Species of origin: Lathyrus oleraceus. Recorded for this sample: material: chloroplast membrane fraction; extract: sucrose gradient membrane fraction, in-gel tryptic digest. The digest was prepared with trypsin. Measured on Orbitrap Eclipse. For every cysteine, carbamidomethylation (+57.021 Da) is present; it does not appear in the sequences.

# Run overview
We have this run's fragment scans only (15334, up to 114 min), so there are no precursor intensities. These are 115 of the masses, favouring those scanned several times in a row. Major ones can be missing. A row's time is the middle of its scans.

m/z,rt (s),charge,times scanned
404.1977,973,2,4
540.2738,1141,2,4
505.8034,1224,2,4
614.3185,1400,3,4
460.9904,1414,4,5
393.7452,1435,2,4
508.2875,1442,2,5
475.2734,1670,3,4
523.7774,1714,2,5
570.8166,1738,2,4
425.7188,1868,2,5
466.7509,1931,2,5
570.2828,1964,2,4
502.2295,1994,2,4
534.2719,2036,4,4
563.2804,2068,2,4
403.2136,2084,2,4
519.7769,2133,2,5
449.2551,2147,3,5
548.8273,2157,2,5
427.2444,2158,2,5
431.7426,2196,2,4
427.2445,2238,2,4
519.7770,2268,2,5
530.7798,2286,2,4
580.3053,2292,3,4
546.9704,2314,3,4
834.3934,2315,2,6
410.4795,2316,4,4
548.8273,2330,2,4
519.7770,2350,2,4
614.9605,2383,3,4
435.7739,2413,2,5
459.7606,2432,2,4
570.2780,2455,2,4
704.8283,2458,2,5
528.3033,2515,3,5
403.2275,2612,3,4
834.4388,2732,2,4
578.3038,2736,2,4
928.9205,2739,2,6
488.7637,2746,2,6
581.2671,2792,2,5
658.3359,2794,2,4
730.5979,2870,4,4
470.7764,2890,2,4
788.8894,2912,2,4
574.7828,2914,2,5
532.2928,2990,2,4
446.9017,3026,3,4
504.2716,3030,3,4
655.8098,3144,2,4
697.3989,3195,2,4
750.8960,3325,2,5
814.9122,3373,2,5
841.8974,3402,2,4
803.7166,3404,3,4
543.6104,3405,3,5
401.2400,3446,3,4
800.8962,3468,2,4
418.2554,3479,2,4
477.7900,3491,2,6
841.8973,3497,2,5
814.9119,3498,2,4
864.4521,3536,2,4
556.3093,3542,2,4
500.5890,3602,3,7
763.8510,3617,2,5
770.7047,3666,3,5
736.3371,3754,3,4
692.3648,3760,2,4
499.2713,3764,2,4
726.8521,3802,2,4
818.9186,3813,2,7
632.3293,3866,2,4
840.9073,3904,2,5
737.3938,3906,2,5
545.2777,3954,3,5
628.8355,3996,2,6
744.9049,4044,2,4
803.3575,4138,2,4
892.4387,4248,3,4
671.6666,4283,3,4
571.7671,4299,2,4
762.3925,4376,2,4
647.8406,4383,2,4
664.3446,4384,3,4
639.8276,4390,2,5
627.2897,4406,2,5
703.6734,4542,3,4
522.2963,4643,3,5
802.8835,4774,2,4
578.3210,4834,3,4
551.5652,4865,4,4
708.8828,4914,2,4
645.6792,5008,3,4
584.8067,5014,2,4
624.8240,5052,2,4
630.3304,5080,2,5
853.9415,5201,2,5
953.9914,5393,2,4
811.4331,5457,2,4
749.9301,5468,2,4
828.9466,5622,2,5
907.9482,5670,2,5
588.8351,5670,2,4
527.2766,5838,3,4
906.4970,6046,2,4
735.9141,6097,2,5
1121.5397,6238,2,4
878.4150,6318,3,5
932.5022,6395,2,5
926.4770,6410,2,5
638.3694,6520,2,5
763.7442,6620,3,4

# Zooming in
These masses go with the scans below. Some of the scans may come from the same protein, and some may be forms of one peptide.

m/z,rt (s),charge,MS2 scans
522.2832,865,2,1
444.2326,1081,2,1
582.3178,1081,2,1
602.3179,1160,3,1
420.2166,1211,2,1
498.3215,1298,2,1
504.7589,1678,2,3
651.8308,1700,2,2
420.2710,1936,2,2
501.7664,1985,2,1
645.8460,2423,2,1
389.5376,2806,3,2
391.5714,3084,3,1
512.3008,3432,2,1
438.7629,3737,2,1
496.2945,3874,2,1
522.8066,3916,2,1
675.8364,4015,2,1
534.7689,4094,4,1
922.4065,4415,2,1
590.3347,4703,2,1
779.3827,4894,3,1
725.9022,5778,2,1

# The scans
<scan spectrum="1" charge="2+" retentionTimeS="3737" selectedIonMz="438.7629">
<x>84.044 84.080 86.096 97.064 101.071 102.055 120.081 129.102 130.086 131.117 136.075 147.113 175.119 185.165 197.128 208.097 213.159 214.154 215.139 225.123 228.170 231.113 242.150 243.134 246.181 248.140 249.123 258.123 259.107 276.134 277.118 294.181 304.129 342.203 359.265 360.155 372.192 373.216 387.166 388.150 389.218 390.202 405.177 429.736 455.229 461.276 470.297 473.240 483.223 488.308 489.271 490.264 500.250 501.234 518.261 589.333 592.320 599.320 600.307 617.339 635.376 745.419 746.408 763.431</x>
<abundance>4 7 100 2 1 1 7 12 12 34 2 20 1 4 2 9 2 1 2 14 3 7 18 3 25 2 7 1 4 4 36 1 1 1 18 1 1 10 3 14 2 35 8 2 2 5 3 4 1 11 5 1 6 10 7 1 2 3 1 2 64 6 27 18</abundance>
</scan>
What each peak is:
imm E-H2O	84.044
imm K-NH3	84.080
imm L/I	86.096
imm Q	101.071
imm E	102.055
imm F	120.081
y1-H2O	129.102
y1-NH3	130.086
y1	147.113
LV-CO internal	185.165
LV internal	213.159
a2	214.154
EL-CO internal	215.139
b2-NH3	225.123
y2-H2O	228.170
b2	242.150
EL internal	243.134
y2	246.181
QF-CO internal	248.140
FE-CO internal	249.123
FE-H2O internal	259.107
QF internal	276.134
FE internal	277.118
ELV internal	342.203
y3	359.265
b3-NH3	372.192
y6-H2O++	373.216
QFE-H2O internal	387.166
b3	389.218
FEL internal	390.202
QFE internal	405.177
y4-H2O	470.297
y4	488.308
FELV internal	489.271
a4	490.264
b4-H2O	500.250
b4-NH3	501.234
b4	518.261
y5	635.376
y6-H2O	745.419
y6-NH3	746.408
y6	763.431
Best match: LQFELVK
Assignment confidence: 99%
From: Protein Ycf2 (ycf2, A0A0F6NGE9)

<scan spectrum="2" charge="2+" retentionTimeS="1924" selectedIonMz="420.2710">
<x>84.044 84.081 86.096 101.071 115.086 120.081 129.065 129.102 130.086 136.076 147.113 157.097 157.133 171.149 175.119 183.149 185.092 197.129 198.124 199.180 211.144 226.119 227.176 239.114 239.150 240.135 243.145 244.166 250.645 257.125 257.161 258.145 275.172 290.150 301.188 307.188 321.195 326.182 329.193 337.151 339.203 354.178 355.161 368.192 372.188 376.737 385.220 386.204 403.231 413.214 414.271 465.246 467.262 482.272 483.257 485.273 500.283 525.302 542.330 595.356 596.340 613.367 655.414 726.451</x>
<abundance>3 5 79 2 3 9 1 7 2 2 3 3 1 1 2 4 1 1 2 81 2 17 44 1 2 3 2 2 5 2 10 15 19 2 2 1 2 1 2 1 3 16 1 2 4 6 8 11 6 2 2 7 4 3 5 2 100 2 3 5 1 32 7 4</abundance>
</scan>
What each peak is:
imm Q-NH3	84.044
imm K-NH3	84.081
imm L/I	86.096
imm Q	101.071
y1-H2O	129.102
y1-NH3	130.086
y1	147.113
IP-CO internal	183.149
PQ-CO internal	198.124
a2	199.180
IP internal	211.144
PQ internal	226.119
b2	227.176
y4++	250.645
QQ internal	257.125
y2-H2O	257.161
y2-NH3	258.145
y2	275.172
y5++	307.188
IPQ internal	339.203
PQQ internal	354.178
y3-H2O	385.220
y3-NH3	386.204
y3	403.231
IPQQ internal	467.262
y4-H2O	482.272
y4-NH3	483.257
y4	500.283
y5-NH3	596.340
y5	613.367
y6	726.451
Best match: LLIPQQK
Assignment confidence: 99%
From: Protein Ycf2 (ycf2, A0A0F6NGE9)

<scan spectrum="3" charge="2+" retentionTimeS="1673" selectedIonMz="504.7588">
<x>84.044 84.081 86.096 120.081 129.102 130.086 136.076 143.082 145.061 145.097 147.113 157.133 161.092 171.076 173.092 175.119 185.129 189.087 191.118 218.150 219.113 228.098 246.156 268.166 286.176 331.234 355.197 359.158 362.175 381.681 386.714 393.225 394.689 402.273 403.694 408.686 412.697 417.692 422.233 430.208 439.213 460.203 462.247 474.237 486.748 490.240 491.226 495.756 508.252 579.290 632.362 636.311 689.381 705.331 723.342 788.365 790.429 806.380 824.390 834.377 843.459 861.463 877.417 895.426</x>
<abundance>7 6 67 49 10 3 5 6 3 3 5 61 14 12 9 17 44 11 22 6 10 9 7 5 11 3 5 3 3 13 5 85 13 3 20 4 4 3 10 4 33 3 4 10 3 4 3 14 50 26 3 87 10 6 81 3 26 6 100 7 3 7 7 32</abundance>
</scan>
What each peak is:
imm L/I	86.096
imm F	120.081
SG internal	145.061
AT-CO internal	145.097
a2	157.133
TS-CO internal	161.092
TS-H2O internal	171.076
AT internal	173.092
y1	175.119
b2	185.129
TS internal	189.087
FA-CO internal	191.118
FA internal	219.113
y2	246.156
b3-H2O	268.166
b3	286.176
b4-H2O	355.197
y7++	362.175
y3	393.225
y8-H2O++	403.694
y8++	412.697
y9-H2O++	439.213
y4-H2O	490.240
y4-NH3	491.226
prec-H2O++	495.756
y4	508.252
y5	579.290
y6	636.311
y7-H2O	705.331
y7	723.342
y8-H2O	806.380
y8	824.390
y9-H2O	877.417
y9	895.426
Best match: LATSGAN[Deamidated]FAR
Assignment confidence: 99%
From: Photosystem I reaction center subunit N, chloroplastic (KIW84_052037, A0A9D4WLL5)

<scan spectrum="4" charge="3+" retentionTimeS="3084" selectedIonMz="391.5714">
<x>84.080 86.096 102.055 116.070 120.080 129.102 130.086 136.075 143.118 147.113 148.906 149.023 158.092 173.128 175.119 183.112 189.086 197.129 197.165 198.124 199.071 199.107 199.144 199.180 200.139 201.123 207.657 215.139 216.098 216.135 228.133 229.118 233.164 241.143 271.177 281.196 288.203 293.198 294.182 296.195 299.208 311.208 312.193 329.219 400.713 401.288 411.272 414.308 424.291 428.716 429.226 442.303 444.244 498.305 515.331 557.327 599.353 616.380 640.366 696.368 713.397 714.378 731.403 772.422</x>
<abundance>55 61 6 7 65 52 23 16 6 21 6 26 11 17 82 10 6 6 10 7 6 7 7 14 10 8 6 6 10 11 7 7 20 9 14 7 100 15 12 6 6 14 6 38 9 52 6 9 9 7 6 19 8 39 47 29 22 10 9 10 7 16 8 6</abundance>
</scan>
What each peak is:
imm K-NH3	84.080
imm L/I	86.096
y1-NH3	158.092
SI-CO internal	173.128
y1	175.119
SI-H2O internal	183.112
b2-H2O	198.124
b2-NH3	199.107
NI-CO internal	200.139
SI internal	201.123
TN internal	216.098
b2	216.135
NI internal	228.133
ID internal	229.118
y2-NH3	271.177
y2	288.203
b3-H2O	311.208
b3-NH3	312.193
b3	329.219
y3	401.288
a4	414.308
b4-H2O	424.291
b4	442.303
y4-NH3	498.305
y4	515.331
b5	557.327
y5-NH3	599.353
y5	616.380
b6-H2O	640.366
y6-H2O	713.397
y6-NH3	714.378
y6	731.403
b7	772.422
Best match: KSIIDTNIIR
Assignment confidence: 99%
From: Protein Ycf2 (ycf2, A0A0F6NGE9)

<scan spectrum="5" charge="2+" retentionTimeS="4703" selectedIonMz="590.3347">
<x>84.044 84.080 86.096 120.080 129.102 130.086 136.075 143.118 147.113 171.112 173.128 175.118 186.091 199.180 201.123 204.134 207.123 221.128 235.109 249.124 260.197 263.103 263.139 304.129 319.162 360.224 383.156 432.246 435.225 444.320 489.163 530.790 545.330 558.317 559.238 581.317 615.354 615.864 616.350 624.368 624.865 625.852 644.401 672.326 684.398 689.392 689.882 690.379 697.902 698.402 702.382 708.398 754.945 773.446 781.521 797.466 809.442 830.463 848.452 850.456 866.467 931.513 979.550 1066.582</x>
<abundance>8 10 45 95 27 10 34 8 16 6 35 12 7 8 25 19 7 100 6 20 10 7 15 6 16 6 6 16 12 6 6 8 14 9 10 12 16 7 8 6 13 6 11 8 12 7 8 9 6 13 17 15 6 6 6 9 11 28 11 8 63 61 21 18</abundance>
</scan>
What each peak is:
imm K-NH3	84.080
imm L/I	86.096
y1-H2O	129.102
y1-NH3	130.086
imm Y	136.075
y1	147.113
a2	173.128
b2	201.123
y2	204.134
y3	319.162
y4	432.246
IGTY internal	435.225
y5	545.330
y6-H2O	690.379
y6	708.398
y7	809.442
y8-H2O	848.452
y8	866.467
y9	979.550
y10	1066.582
Best match: LSIGTYLIDGK
Assignment confidence: 99%
From: Chlororespiratory reduction 42 (KIW84_053218, A0A9D5AIH4)

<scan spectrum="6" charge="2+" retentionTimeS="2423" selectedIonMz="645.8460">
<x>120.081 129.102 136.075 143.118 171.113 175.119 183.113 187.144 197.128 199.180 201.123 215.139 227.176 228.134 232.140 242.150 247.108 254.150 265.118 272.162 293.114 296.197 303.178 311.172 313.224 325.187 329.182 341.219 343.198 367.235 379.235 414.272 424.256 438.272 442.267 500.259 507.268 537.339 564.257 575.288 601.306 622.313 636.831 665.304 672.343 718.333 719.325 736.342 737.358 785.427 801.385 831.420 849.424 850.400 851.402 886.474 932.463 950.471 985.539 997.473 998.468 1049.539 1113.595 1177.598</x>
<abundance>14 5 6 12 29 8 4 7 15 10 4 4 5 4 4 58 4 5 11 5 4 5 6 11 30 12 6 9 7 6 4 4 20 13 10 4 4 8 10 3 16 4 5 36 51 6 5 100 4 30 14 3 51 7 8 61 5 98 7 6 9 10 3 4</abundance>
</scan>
What each peak is:
a2	143.118
b2	171.113
y1	175.119
VT-H2O internal	183.113
TI-CO internal	187.144
TI-H2O internal	197.128
VT internal	201.123
TI internal	215.139
GAV internal	228.134
y2	232.140
b3	242.150
AVT-H2O internal	254.150
AVT internal	272.162
y3	303.178
a4	313.224
GAVT internal	329.182
b4	341.219
a5	414.272
b5-H2O	424.256
b5	442.267
y5-CH4SO	500.259
b6-H2O	537.339
y5	564.257
y6-CH4SO	601.306
y6	665.304
y7-CH4SO	672.343
y7-H2O	718.333
y7	736.342
y8-CH4SO	785.427
y8-H2O	831.420
y8	849.424
y9-CH4SO	886.474
y9-H2O	932.463
y9	950.471
y10-CH4SO	985.539
y10	1049.539
y12-CH4SO	1113.595
y12	1177.598
Best match: LGAVTIATNM[Oxidation]AGR
Assignment confidence: 99%
From: Protein translocase subunit SecA, chloroplastic (SecA, Q41062)

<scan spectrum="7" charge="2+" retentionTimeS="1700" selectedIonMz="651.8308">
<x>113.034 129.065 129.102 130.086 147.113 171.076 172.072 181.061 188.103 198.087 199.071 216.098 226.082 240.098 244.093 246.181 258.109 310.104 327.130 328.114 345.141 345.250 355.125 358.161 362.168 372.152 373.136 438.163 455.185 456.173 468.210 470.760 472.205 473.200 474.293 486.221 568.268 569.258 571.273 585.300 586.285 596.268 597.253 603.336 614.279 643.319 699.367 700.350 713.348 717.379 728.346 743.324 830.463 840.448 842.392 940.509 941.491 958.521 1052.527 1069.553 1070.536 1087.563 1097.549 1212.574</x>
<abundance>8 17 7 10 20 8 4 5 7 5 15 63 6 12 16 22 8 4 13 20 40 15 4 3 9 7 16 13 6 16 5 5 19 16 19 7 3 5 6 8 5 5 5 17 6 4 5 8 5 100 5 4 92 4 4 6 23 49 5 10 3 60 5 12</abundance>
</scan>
What each peak is:
y1-H2O	129.102
y1-NH3	130.086
y1	147.113
a2	188.103
b2-H2O	198.087
b2-NH3	199.071
b2	216.098
NE-H2O internal	226.082
EQ-H2O internal	240.098
NE internal	244.093
y2	246.181
EQ internal	258.109
b3-H2O	327.130
b3-NH3	328.114
b3	345.141
y3	345.250
NEE-H2O internal	355.125
EEV internal	358.161
NEQ internal	372.152
NEE internal	373.136
b4-H2O	455.185
b4-NH3	456.173
y8-H2O++	470.760
NEEV internal	472.205
b4	473.200
y4	474.293
INEE internal	486.221
b5-H2O	568.268
b5-NH3	569.258
b5	586.285
y5	603.336
prec-NH3++	643.319
y6-H2O	699.367
y6-NH3	700.350
y6	717.379
y7	830.463
y8-H2O	940.509
y8-NH3	941.491
y8	958.521
y9-H2O	1069.553
y9-NH3	1070.536
y9	1087.563
Best match: TNEQINEEVVK
Assignment confidence: 99%
From: Large ribosomal subunit protein uL29c (KIW84_071468, A0A9D4ZW27)

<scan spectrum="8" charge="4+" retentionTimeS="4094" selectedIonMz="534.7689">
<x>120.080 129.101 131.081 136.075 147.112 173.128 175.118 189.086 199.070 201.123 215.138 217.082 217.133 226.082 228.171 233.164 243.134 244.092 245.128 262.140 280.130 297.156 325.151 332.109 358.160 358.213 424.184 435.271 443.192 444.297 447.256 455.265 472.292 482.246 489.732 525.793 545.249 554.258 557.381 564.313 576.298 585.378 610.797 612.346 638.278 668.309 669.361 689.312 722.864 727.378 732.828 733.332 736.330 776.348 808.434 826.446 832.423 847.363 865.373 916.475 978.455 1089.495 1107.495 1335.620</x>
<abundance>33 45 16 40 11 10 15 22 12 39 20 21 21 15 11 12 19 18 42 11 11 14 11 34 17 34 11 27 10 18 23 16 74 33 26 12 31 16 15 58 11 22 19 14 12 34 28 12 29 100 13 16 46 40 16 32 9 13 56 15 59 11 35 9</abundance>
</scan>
What each peak is:
imm F	120.080
y1-H2O	129.101
y1	147.112
IS-CO internal	173.128
SE-CO internal	189.086
SE-H2O internal	199.070
IS internal	201.123
LE-CO internal	215.138
SE internal	217.082
PF-CO internal	217.133
b2	228.171
LE internal	243.134
PF internal	245.128
y2	262.140
SED internal	332.109
EDL internal	358.160
PFI internal	358.213
y7-H2O++	424.184
a4	444.297
y4	447.256
b4-NH3	455.265
b4	472.292
y8++	489.732
y9-H2O++	545.249
y9++	554.258
a5	557.381
y5	576.298
b5	585.378
y10++	610.797
y11++	668.309
PFISED internal	689.312
y12++	732.828
y12++ isotope	733.332
y6	736.330
y13++	776.348
y7-H2O	847.363
y7	865.373
b8	916.475
y8	978.455
y9-H2O	1089.495
y9	1107.495
y11	1335.620
Best match: KVPFISEDLELECEGKDK
Assignment confidence: 99%
From: Photosystem I reaction center subunit N, chloroplastic (KIW84_052037, A0A9D4WLL5)

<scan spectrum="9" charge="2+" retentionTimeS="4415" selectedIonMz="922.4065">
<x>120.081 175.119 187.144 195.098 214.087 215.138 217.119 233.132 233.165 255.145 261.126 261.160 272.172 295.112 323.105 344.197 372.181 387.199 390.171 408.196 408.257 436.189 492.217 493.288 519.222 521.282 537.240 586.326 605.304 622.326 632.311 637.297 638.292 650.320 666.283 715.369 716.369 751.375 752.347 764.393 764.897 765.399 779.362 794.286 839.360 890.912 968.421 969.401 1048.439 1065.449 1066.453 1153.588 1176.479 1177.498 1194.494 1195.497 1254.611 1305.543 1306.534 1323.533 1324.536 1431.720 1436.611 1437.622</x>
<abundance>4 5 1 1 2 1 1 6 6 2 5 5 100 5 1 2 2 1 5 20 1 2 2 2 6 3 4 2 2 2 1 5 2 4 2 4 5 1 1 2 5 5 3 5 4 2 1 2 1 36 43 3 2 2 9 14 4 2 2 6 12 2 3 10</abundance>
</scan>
What each peak is:
imm F	120.081
y1	175.119
M[Oxidation]L-CO internal	233.132
a2	233.165
y2-NH3	255.145
M[Oxidation]L internal	261.126
b2	261.160
y2	272.172
FM[Oxidation] internal	295.112
b3-CH4SO	344.197
y3	387.199
M[Oxidation]LE internal	390.171
b3	408.196
a4	493.288
b4	521.282
FM[Oxidation]LE internal	537.240
b5-CH4SO	586.326
a5	622.326
b5-H2O	632.311
y5	637.297
b5	650.320
b6-CH4SO	715.369
a6	751.375
b6	779.362
y7	839.360
y9	1065.449
y9 isotope	1066.453
y10-H2O	1176.479
y10	1194.494
y11	1323.533
y12	1436.611
Best match: LFM[Oxidation]LEEPESDSYDPR
Assignment confidence: 99%
From: Zinc metalloprotease egy1 (KIW84_032921, A0A9D5B2Z6)

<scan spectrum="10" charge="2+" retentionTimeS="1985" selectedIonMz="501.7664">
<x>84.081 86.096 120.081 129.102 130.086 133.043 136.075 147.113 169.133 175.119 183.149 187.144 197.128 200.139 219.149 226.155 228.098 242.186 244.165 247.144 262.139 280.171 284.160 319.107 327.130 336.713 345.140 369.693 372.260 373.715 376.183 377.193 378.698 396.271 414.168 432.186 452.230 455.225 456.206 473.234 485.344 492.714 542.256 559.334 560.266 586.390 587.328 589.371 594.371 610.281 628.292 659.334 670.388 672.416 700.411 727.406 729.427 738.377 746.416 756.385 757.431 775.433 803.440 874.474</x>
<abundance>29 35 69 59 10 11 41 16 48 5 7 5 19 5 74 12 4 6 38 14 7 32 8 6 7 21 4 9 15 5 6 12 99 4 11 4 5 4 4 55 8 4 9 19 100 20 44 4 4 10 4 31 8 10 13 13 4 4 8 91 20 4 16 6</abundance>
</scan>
What each peak is:
imm K-NH3	84.081
imm F	120.081
y1-H2O	129.102
y1-NH3	130.086
y1	147.113
PV-CO internal	169.133
PV internal	197.128
a2	219.149
b2	247.144
y2	262.139
PVS internal	284.160
PND internal	327.130
y7-H2O++	369.693
y3	376.183
y7++	378.698
y8++	452.230
y4-H2O	455.225
y4-NH3	456.206
y4	473.234
y5-H2O	542.256
y5	560.266
PVSPND internal	610.281
y6	659.334
y7-H2O	738.377
y7	756.385
Best match: VFPVSPNDK
Assignment confidence: 99%
From: ARC6 IMS domain-containing protein (KIW84_060142, A0A9D4W021)
Likely co-fragmented peptide: YGRPLLGCTIKPK [z=3] - y2 244.165, y3 372.260, b3 377.193, y4 485.344, y5 586.390, b5 587.328, b6 700.411, y6 746.416, b7 757.431, y7 803.440

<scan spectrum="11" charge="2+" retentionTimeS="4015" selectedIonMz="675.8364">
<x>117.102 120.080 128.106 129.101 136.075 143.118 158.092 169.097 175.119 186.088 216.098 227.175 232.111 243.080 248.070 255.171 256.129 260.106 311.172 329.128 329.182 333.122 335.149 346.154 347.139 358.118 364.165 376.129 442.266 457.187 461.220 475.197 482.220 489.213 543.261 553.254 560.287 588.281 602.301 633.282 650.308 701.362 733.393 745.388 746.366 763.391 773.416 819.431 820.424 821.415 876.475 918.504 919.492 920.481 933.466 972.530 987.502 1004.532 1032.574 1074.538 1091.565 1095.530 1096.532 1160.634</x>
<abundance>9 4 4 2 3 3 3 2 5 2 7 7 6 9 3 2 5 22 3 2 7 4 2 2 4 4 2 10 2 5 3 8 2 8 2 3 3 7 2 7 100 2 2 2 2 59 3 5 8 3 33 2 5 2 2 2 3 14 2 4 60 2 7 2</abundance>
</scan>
What each peak is:
imm F	120.080
y1-NH3	158.092
PA internal	169.097
y1	175.119
SQ internal	216.098
IL internal	227.175
a2	232.111
CS internal	248.070
b2	260.106
SQI-H2O internal	311.172
b3-H2O	329.128
SQI internal	329.182
y2	335.149
b3	347.139
CSQ-H2O internal	358.118
CSQ internal	376.129
SQIL internal	442.266
b4-H2O	457.187
b4	475.197
y3	482.220
CSQI internal	489.213
y4	553.254
a5	560.287
b5	588.281
y5-NH3	633.282
y5	650.308
b6	701.362
y6-NH3	746.366
y6	763.391
y7	876.475
y8-NH3	987.502
y8	1004.532
y9-NH3	1074.538
y9	1091.565
Best match: VCSQILPAFCR
Assignment confidence: 99%
From: Thioredoxin domain-containing protein (KIW84_031585, A0A9D4XQW7)

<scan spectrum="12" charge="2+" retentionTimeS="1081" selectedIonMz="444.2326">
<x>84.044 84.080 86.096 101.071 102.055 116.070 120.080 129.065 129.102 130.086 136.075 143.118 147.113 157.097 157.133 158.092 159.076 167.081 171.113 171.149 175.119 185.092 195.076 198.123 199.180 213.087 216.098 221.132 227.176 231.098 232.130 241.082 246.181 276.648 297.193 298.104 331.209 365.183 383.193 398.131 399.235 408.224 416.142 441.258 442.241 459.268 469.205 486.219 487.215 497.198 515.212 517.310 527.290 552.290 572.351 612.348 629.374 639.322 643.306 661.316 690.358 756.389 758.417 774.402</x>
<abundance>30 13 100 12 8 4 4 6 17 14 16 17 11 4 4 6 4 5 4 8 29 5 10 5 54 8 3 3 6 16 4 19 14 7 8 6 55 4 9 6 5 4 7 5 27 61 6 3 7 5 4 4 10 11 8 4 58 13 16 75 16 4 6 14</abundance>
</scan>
What each peak is:
imm E-H2O	84.044
imm L/I	86.096
imm Q	101.071
a1	102.055
GV-CO internal	129.102
GL-CO internal	143.118
GV internal	157.097
y1-NH3	158.092
GL internal	171.113
y1	175.119
a2	231.098
b2-H2O	241.082
b3-H2O	298.104
y3	331.209
y4-H2O	441.258
y4-NH3	442.241
y4	459.268
y5	572.351
y6-NH3	612.348
y6	629.374
y7	758.417
Best match: EEGLQGVR
Assignment confidence: 99%
From: ARC6 IMS domain-containing protein (KIW84_060142, A0A9D4W021)

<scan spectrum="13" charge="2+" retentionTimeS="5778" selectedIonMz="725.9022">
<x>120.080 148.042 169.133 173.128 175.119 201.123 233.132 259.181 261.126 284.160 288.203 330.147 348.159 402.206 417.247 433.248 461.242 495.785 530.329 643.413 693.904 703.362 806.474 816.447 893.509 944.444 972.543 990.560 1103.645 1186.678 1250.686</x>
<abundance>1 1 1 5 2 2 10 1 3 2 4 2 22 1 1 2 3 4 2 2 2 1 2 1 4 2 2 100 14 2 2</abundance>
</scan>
What each peak is:
a2	173.128
y1	175.119
b2	201.123
LM[Oxidation]-CO internal	233.132
LM[Oxidation] internal	261.126
b3-CH4SO	284.160
y2	288.203
b3-H2O	330.147
b3	348.159
y3	417.247
a4	433.248
b4	461.242
y8++	495.785
y4	530.329
y5	643.413
prec-CH4SO++	693.904
PSYIIE internal	703.362
y6	806.474
y7	893.509
y8-H2O	972.543
y8	990.560
y9	1103.645
y10-CH4SO	1186.678
y10	1250.686
Best match: SLM[Oxidation]IPSYIIELR
Assignment confidence: 99%
From: Protein Ycf2 (ycf2, A0A0F6NGE9)

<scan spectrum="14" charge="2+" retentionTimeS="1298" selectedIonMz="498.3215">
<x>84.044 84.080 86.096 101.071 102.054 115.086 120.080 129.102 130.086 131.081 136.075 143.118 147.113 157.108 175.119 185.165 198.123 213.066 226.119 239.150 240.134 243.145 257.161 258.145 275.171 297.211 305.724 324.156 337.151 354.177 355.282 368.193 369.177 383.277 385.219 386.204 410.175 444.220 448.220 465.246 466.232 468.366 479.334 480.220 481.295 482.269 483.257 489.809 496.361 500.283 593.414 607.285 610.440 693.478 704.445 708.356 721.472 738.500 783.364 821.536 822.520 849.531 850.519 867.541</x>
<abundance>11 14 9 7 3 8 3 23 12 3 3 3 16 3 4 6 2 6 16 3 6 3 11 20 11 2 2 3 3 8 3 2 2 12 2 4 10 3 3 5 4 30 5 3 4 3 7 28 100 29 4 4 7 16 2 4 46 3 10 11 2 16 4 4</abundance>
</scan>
Relative to scan 2, this peptide measures about 156.10 Da heavier. Recurring here: that scan's y1, y2 and y4. Moved by the same mass: that scan's b2 to 383.277 (b3 here).
What each peak is:
imm Q-NH3	84.044
imm K-NH3	84.080
imm L/I	86.096
imm Q	101.071
y1-H2O	129.102
y1-NH3	130.086
y1	147.113
PQ-CO internal	198.123
PQ internal	226.119
y2-H2O	257.161
y2-NH3	258.145
y2	275.171
b5++	297.211
PQQ internal	354.177
a3	355.282
b3	383.277
y3-H2O	385.219
y3-NH3	386.204
a4	468.366
b4-NH3	479.334
y4-H2O	482.269
y4-NH3	483.257
prec-NH3++	489.809
b4	496.361
y4	500.283
b5	593.414
a6	693.478
b6-NH3	704.445
b6	721.472
a7	821.536
b7	849.531
Best match: RLLIPQQK
Assignment confidence: 99%
From: Protein Ycf2 (ycf2, A0A0F6NGE9)

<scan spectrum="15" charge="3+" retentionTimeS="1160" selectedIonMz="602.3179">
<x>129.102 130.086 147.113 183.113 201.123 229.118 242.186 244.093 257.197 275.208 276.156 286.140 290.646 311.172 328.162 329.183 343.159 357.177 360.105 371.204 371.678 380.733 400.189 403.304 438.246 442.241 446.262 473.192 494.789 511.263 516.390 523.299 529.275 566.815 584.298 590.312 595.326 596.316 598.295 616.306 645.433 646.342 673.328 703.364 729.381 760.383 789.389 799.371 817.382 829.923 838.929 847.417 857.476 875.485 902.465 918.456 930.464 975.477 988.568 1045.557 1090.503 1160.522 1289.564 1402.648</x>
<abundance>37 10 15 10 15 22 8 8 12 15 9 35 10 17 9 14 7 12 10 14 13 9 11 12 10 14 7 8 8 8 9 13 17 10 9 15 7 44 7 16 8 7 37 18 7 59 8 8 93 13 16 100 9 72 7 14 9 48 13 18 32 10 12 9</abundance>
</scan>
What each peak is: no assignments
Best match: no peptide assigned

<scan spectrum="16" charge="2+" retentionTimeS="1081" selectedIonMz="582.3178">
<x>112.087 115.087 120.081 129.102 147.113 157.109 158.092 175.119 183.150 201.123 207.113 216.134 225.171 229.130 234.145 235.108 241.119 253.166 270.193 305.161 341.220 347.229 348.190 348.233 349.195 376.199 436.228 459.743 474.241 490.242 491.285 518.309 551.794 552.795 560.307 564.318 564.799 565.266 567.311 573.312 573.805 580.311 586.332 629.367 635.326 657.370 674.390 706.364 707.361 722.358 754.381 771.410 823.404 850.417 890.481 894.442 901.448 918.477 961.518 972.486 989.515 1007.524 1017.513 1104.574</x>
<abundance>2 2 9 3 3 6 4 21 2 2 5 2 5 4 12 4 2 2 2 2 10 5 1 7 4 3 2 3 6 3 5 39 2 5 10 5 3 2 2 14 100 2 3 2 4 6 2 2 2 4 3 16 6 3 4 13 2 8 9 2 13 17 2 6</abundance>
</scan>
What each peak is:
imm R-NH3	112.087
imm F	120.081
y1-H2O	157.109
y1-NH3	158.092
y1	175.119
y2-NH3	229.130
b2-NH3	253.166
b2	270.193
y3-NH3	376.199
b9++	459.743
y4-NH3	490.242
prec-H2O++	573.312
prec-NH3++	573.805
b6	586.332
y6	635.326
b7	657.370
y7	722.358
b8-NH3	754.381
b8	771.410
y8	823.404
a9	890.481
y9	894.442
b9-NH3	901.448
b9	918.477
a10	961.518
b10-NH3	972.486
b10	989.515
y10	1007.524
Best match: RLATSGANFAR
Assignment confidence: 99%
From: Photosystem I reaction center subunit N, chloroplastic (KIW84_052037, A0A9D4WLL5)

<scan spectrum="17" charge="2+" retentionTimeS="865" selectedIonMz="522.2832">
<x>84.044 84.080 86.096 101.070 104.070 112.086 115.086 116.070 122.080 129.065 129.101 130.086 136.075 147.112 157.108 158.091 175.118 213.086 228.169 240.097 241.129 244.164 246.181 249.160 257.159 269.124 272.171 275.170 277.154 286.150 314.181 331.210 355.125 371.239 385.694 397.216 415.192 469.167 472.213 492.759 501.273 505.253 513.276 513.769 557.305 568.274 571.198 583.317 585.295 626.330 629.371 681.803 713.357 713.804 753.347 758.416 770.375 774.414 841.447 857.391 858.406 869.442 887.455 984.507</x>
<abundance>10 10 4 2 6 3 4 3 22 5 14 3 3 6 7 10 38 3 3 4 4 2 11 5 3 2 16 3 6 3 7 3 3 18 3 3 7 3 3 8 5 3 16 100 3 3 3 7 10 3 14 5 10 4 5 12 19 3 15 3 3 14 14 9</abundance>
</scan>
Against scan 12, this peptide measures about 156.10 Da heavier. Shared peaks include that scan's y1, y3, y6 and y7.
What each peak is:
imm E-H2O	84.044
imm L/I	86.096
imm Q	101.070
imm R-NH3	112.086
y1-H2O	157.108
y1-NH3	158.091
y1	175.118
y2-NH3	257.159
b2-NH3	269.124
b2	286.150
y3-NH3	314.181
y3	331.210
b7++	385.694
b3	415.192
b4	472.213
prec-H2O++	513.276
prec-NH3++	513.769
a5	557.305
b5-NH3	568.274
b5	585.295
y6	629.371
b6	713.357
b7-NH3	753.347
y7	758.416
b7	770.375
a8	841.447
b8	869.442
y8	887.455
Best match: REEGLQGVR
Assignment confidence: 99%
From: ARC6 IMS domain-containing protein (KIW84_060142, A0A9D4W021)

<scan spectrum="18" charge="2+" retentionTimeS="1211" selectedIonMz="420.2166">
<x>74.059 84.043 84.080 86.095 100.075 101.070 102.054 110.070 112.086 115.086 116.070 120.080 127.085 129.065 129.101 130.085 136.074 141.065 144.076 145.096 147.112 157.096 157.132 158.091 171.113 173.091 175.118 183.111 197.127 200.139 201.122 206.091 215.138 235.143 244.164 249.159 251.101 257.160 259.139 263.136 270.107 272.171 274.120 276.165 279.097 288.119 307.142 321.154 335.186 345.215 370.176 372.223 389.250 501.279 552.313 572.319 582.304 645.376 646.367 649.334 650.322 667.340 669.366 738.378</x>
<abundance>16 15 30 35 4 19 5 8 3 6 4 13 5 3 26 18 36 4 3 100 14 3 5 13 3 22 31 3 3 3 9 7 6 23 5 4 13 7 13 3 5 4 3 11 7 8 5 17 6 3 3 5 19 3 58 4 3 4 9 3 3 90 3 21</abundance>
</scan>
What each peak is:
a1	74.059
imm L/I	86.095
imm R-NH3	112.086
imm Y	136.074
a2	145.096
y1-NH3	158.091
b2	173.091
y1	175.118
LT-H2O internal	197.127
LT internal	215.138
DY-CO internal	251.101
y2-NH3	259.139
b3-H2O	270.107
y2	276.165
DY internal	279.097
b3	288.119
y3-NH3	372.223
y3	389.250
y4	552.313
y5-H2O	649.334
y5	667.340
y6	738.378
Best match: TADYLTR
Assignment confidence: 99%
From: Methyltransferase (KIW84_050386, A0A9D4WL31)

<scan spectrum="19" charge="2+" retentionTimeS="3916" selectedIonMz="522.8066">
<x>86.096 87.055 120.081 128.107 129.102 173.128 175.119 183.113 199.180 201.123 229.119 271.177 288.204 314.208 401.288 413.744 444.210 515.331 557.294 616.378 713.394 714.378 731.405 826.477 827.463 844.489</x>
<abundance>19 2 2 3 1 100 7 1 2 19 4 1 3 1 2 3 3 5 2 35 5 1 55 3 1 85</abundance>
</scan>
Compared with scan 4, the neutral mass is about 128.09 Da lighter. Recurring here: that scan's y1, y2, y3, y4, y5 and y6. Moved by the same mass: that scan's b3 to 201.123 (b2 here), b4 to 314.208 (b3 here).
What each peak is:
imm L/I	86.096
imm N	87.055
a2	173.128
y1	175.119
b2-H2O	183.113
b2	201.123
ID internal	229.119
y2-NH3	271.177
y2	288.204
b3	314.208
y3	401.288
y7-H2O++	413.744
IDTN internal	444.210
y4	515.331
y5	616.378
y6-H2O	713.394
y6-NH3	714.378
y6	731.405
y7-H2O	826.477
y7-NH3	827.463
y7	844.489
Best match: SIIDTNIIR
Assignment confidence: 99%
From: Protein Ycf2 (ycf2, A0A0F6NGE9)

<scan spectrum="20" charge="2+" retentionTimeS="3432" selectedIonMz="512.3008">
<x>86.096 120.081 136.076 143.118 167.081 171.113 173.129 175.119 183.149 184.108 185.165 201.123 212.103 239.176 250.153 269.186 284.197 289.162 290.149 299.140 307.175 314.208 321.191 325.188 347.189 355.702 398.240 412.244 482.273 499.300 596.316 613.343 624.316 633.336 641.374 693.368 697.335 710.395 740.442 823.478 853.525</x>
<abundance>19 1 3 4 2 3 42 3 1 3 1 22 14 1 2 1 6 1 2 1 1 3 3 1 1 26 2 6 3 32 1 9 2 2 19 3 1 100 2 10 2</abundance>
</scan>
What each peak is:
imm L/I	86.096
a2	173.129
y1	175.119
PN-CO internal	184.108
b2	201.123
PN internal	212.103
y4++	250.153
y2	289.162
y5++	307.175
b3	314.208
IPN internal	325.188
y6-NH3++	347.189
y6++	355.702
y7++	412.244
y4-NH3	482.273
y4	499.300
y5-NH3	596.316
y5	613.343
y6-NH3	693.368
y6	710.395
y7	823.478
Best match: SIIPNPINR
Assignment confidence: 99%
From: Protein Ycf2 (ycf2, A0A0F6NGE9)
Likely co-fragmented peptide: AVLVPALQGR [z=2] - b2 171.113, b3 284.197, y6 641.374, y7 740.442, y8 853.525

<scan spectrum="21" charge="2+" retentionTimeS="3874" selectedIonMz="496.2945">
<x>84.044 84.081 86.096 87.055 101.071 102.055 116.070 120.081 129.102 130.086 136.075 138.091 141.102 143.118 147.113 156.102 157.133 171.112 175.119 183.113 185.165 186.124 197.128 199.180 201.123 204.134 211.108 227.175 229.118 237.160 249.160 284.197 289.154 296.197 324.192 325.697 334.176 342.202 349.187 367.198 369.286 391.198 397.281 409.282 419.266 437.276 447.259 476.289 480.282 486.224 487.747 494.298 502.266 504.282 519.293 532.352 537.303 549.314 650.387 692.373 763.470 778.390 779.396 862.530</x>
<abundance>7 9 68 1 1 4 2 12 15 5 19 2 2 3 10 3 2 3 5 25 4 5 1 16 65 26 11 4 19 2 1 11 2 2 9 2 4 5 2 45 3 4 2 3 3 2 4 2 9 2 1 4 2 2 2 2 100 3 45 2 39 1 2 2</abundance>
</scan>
What each peak is:
imm E-H2O	84.044
imm K-NH3	84.081
imm L/I	86.096
a1	102.055
y1-H2O	129.102
y1-NH3	130.086
imm Y	136.075
IG-CO internal	143.118
y1	147.113
IG internal	171.112
y2-H2O	186.124
LI-CO internal	199.180
a2	201.123
y2	204.134
b2-H2O	211.108
LI internal	227.175
b2	229.118
LIG internal	284.197
b3-H2O	324.192
y6++	325.697
GLY internal	334.176
b3	342.202
y3-H2O	349.187
y3	367.198
GLYG internal	391.198
LIGL internal	397.281
b4-H2O	437.276
IGLY internal	447.259
y4	480.282
b5-H2O	494.298
y5	537.303
y6	650.387
y7	763.470
Best match: EVLIGLYGK
Assignment confidence: 99%
From: Uncharacterized protein (KIW84_058251, A0A9D5AP42)

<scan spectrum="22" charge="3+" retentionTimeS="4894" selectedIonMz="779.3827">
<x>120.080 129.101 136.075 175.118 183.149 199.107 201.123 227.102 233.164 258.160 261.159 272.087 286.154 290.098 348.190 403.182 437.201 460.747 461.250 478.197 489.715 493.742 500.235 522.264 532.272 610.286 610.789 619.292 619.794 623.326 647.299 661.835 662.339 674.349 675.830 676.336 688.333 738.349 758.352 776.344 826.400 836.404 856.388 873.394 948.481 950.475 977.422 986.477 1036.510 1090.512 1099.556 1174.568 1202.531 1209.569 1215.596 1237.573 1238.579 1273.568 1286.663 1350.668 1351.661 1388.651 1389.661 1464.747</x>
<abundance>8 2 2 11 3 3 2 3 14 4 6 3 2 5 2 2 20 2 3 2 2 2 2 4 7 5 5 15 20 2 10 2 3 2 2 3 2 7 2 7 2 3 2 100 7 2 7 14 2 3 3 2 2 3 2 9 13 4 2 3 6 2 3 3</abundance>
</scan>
What each peak is:
imm F	120.080
y1	175.118
PE-CO internal	199.107
LS internal	201.123
PE internal	227.102
a2	233.164
b2	261.159
SSD-H2O internal	272.087
SSD internal	290.098
b3	348.190
ISSD internal	403.182
y7++	437.201
SM[Oxidation]KD internal	478.197
y8++	493.742
PISSD internal	500.235
y4	532.272
b11-H2O++	610.286
b11-H2O++ isotope	610.789
b11++	619.292
b11++ isotope	619.794
b5	623.326
y5	647.299
b6-CH4SO	674.349
b12++	675.830
b12++ isotope	676.336
b6	738.349
y6	776.344
y7	873.394
b8	948.481
y8	986.477
y9	1099.556
b11	1237.573
b11 isotope	1238.579
b12-CH4SO	1286.663
b12	1350.668
y12	1388.651
y12 isotope	1389.661
Best match: FLSM[Oxidation]KDPISSDIIPEDELDR
Assignment confidence: 99%
From: Protein Ycf2 (ycf2, A0A0F6NGE9)

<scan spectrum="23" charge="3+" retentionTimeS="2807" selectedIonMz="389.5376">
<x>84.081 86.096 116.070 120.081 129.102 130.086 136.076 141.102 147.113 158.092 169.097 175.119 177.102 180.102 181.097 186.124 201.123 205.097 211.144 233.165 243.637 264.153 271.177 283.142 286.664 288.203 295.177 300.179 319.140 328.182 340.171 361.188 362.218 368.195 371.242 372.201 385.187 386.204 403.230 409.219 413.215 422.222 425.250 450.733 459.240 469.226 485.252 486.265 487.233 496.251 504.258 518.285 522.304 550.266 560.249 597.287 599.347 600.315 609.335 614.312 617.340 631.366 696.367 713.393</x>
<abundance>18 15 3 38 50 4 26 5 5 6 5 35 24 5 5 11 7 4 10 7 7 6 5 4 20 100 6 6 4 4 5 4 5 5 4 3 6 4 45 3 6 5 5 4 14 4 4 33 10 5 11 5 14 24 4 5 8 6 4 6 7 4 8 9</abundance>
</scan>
What each peak is:
imm K-NH3	84.081
imm L/I	86.096
imm F	120.081
y1-NH3	158.092
b2-NH3	169.097
y1	175.119
GF-CO internal	177.102
b2	186.124
GF internal	205.097
y2-NH3	271.177
y2	288.203
GFN internal	319.140
b4-H2O	372.201
y3-NH3	386.204
y3	403.230
y4-CH4SO	486.265
b5-NH3	487.233
b5	504.258
y4	550.266
y5-CH4SO	599.347
b6-NH3	600.315
b6	617.340
y6-CH4SO	713.393
Best match: GKGFNLM[Oxidation]DLR
Assignment confidence: 98%
From: Protein Ycf2 (ycf2, A0A0F6NGE9)

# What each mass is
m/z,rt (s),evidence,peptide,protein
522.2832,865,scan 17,REEGLQGVR,ARC6 IMS domain-containing protein (A0A9D4W021)
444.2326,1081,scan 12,EEGLQGVR,ARC6 IMS domain-containing protein (A0A9D4W021)
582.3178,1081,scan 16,RLATSGANFAR,"Photosystem I reaction center subunit N, chloroplastic (A0A9D4WLL5)"
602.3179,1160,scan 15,unknown,-
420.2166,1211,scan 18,TADYLTR,Methyltransferase (A0A9D4WL31)
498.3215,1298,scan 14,RLLIPQQK,ycf2
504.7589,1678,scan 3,LATSGAN[Deamidated]FAR,"Photosystem I reaction center subunit N, chloroplastic (A0A9D4WLL5)"
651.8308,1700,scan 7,TNEQINEEVVK,Large ribosomal subunit protein uL29c (A0A9D4ZW27)
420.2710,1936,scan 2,LLIPQQK,ycf2
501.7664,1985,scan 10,VFPVSPNDK,ARC6 IMS domain-containing protein (A0A9D4W021)
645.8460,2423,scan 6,LGAVTIATNM[Oxidation]AGR,SecA
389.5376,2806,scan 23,GKGFNLM[Oxidation]DLR,ycf2
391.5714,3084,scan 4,KSIIDTNIIR,ycf2
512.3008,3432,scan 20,SIIPNPINR,ycf2
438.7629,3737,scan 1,LQFELVK,ycf2
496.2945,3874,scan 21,EVLIGLYGK,Uncharacterized protein (A0A9D5AP42)
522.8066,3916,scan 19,SIIDTNIIR,ycf2
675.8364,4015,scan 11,VCSQILPAFCR,Thioredoxin domain-containing protein (A0A9D4XQW7)
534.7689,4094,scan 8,KVPFISEDLELECEGKDK,"Photosystem I reaction center subunit N, chloroplastic (A0A9D4WLL5)"
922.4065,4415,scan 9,LFM[Oxidation]LEEPESDSYDPR,Zinc metalloprotease egy1 (A0A9D5B2Z6)
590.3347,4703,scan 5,LSIGTYLIDGK,Chlororespiratory reduction 42 (A0A9D5AIH4)
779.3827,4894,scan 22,FLSM[Oxidation]KDPISSDIIPEDELDR,ycf2
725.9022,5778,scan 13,SLM[Oxidation]IPSYIIELR,ycf2

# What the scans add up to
- Scans 1, 2, 4, 13, 14, 19, 20, 22 and 23: 9 peptides of Protein Ycf2 (ycf2, A0A0F6NGE9). These scans cover residues 910-921, 967-985, 1243-1262, 1267-1273, 1347-1354 and 1406-1415 of its 1822 residues.
- Scans 3, 8 and 16: 3 peptides of Photosystem I reaction center subunit N, chloroplastic (KIW84_052037, A0A9D4WLL5). These scans cover residues 106-116 and 142-159 of its 170 residues.
- Scans 10, 12 and 17: 3 peptides of ARC6 IMS domain-containing protein (KIW84_060142, A0A9D4W021). These scans cover residues 289-297 and 544-552 of its 794 residues.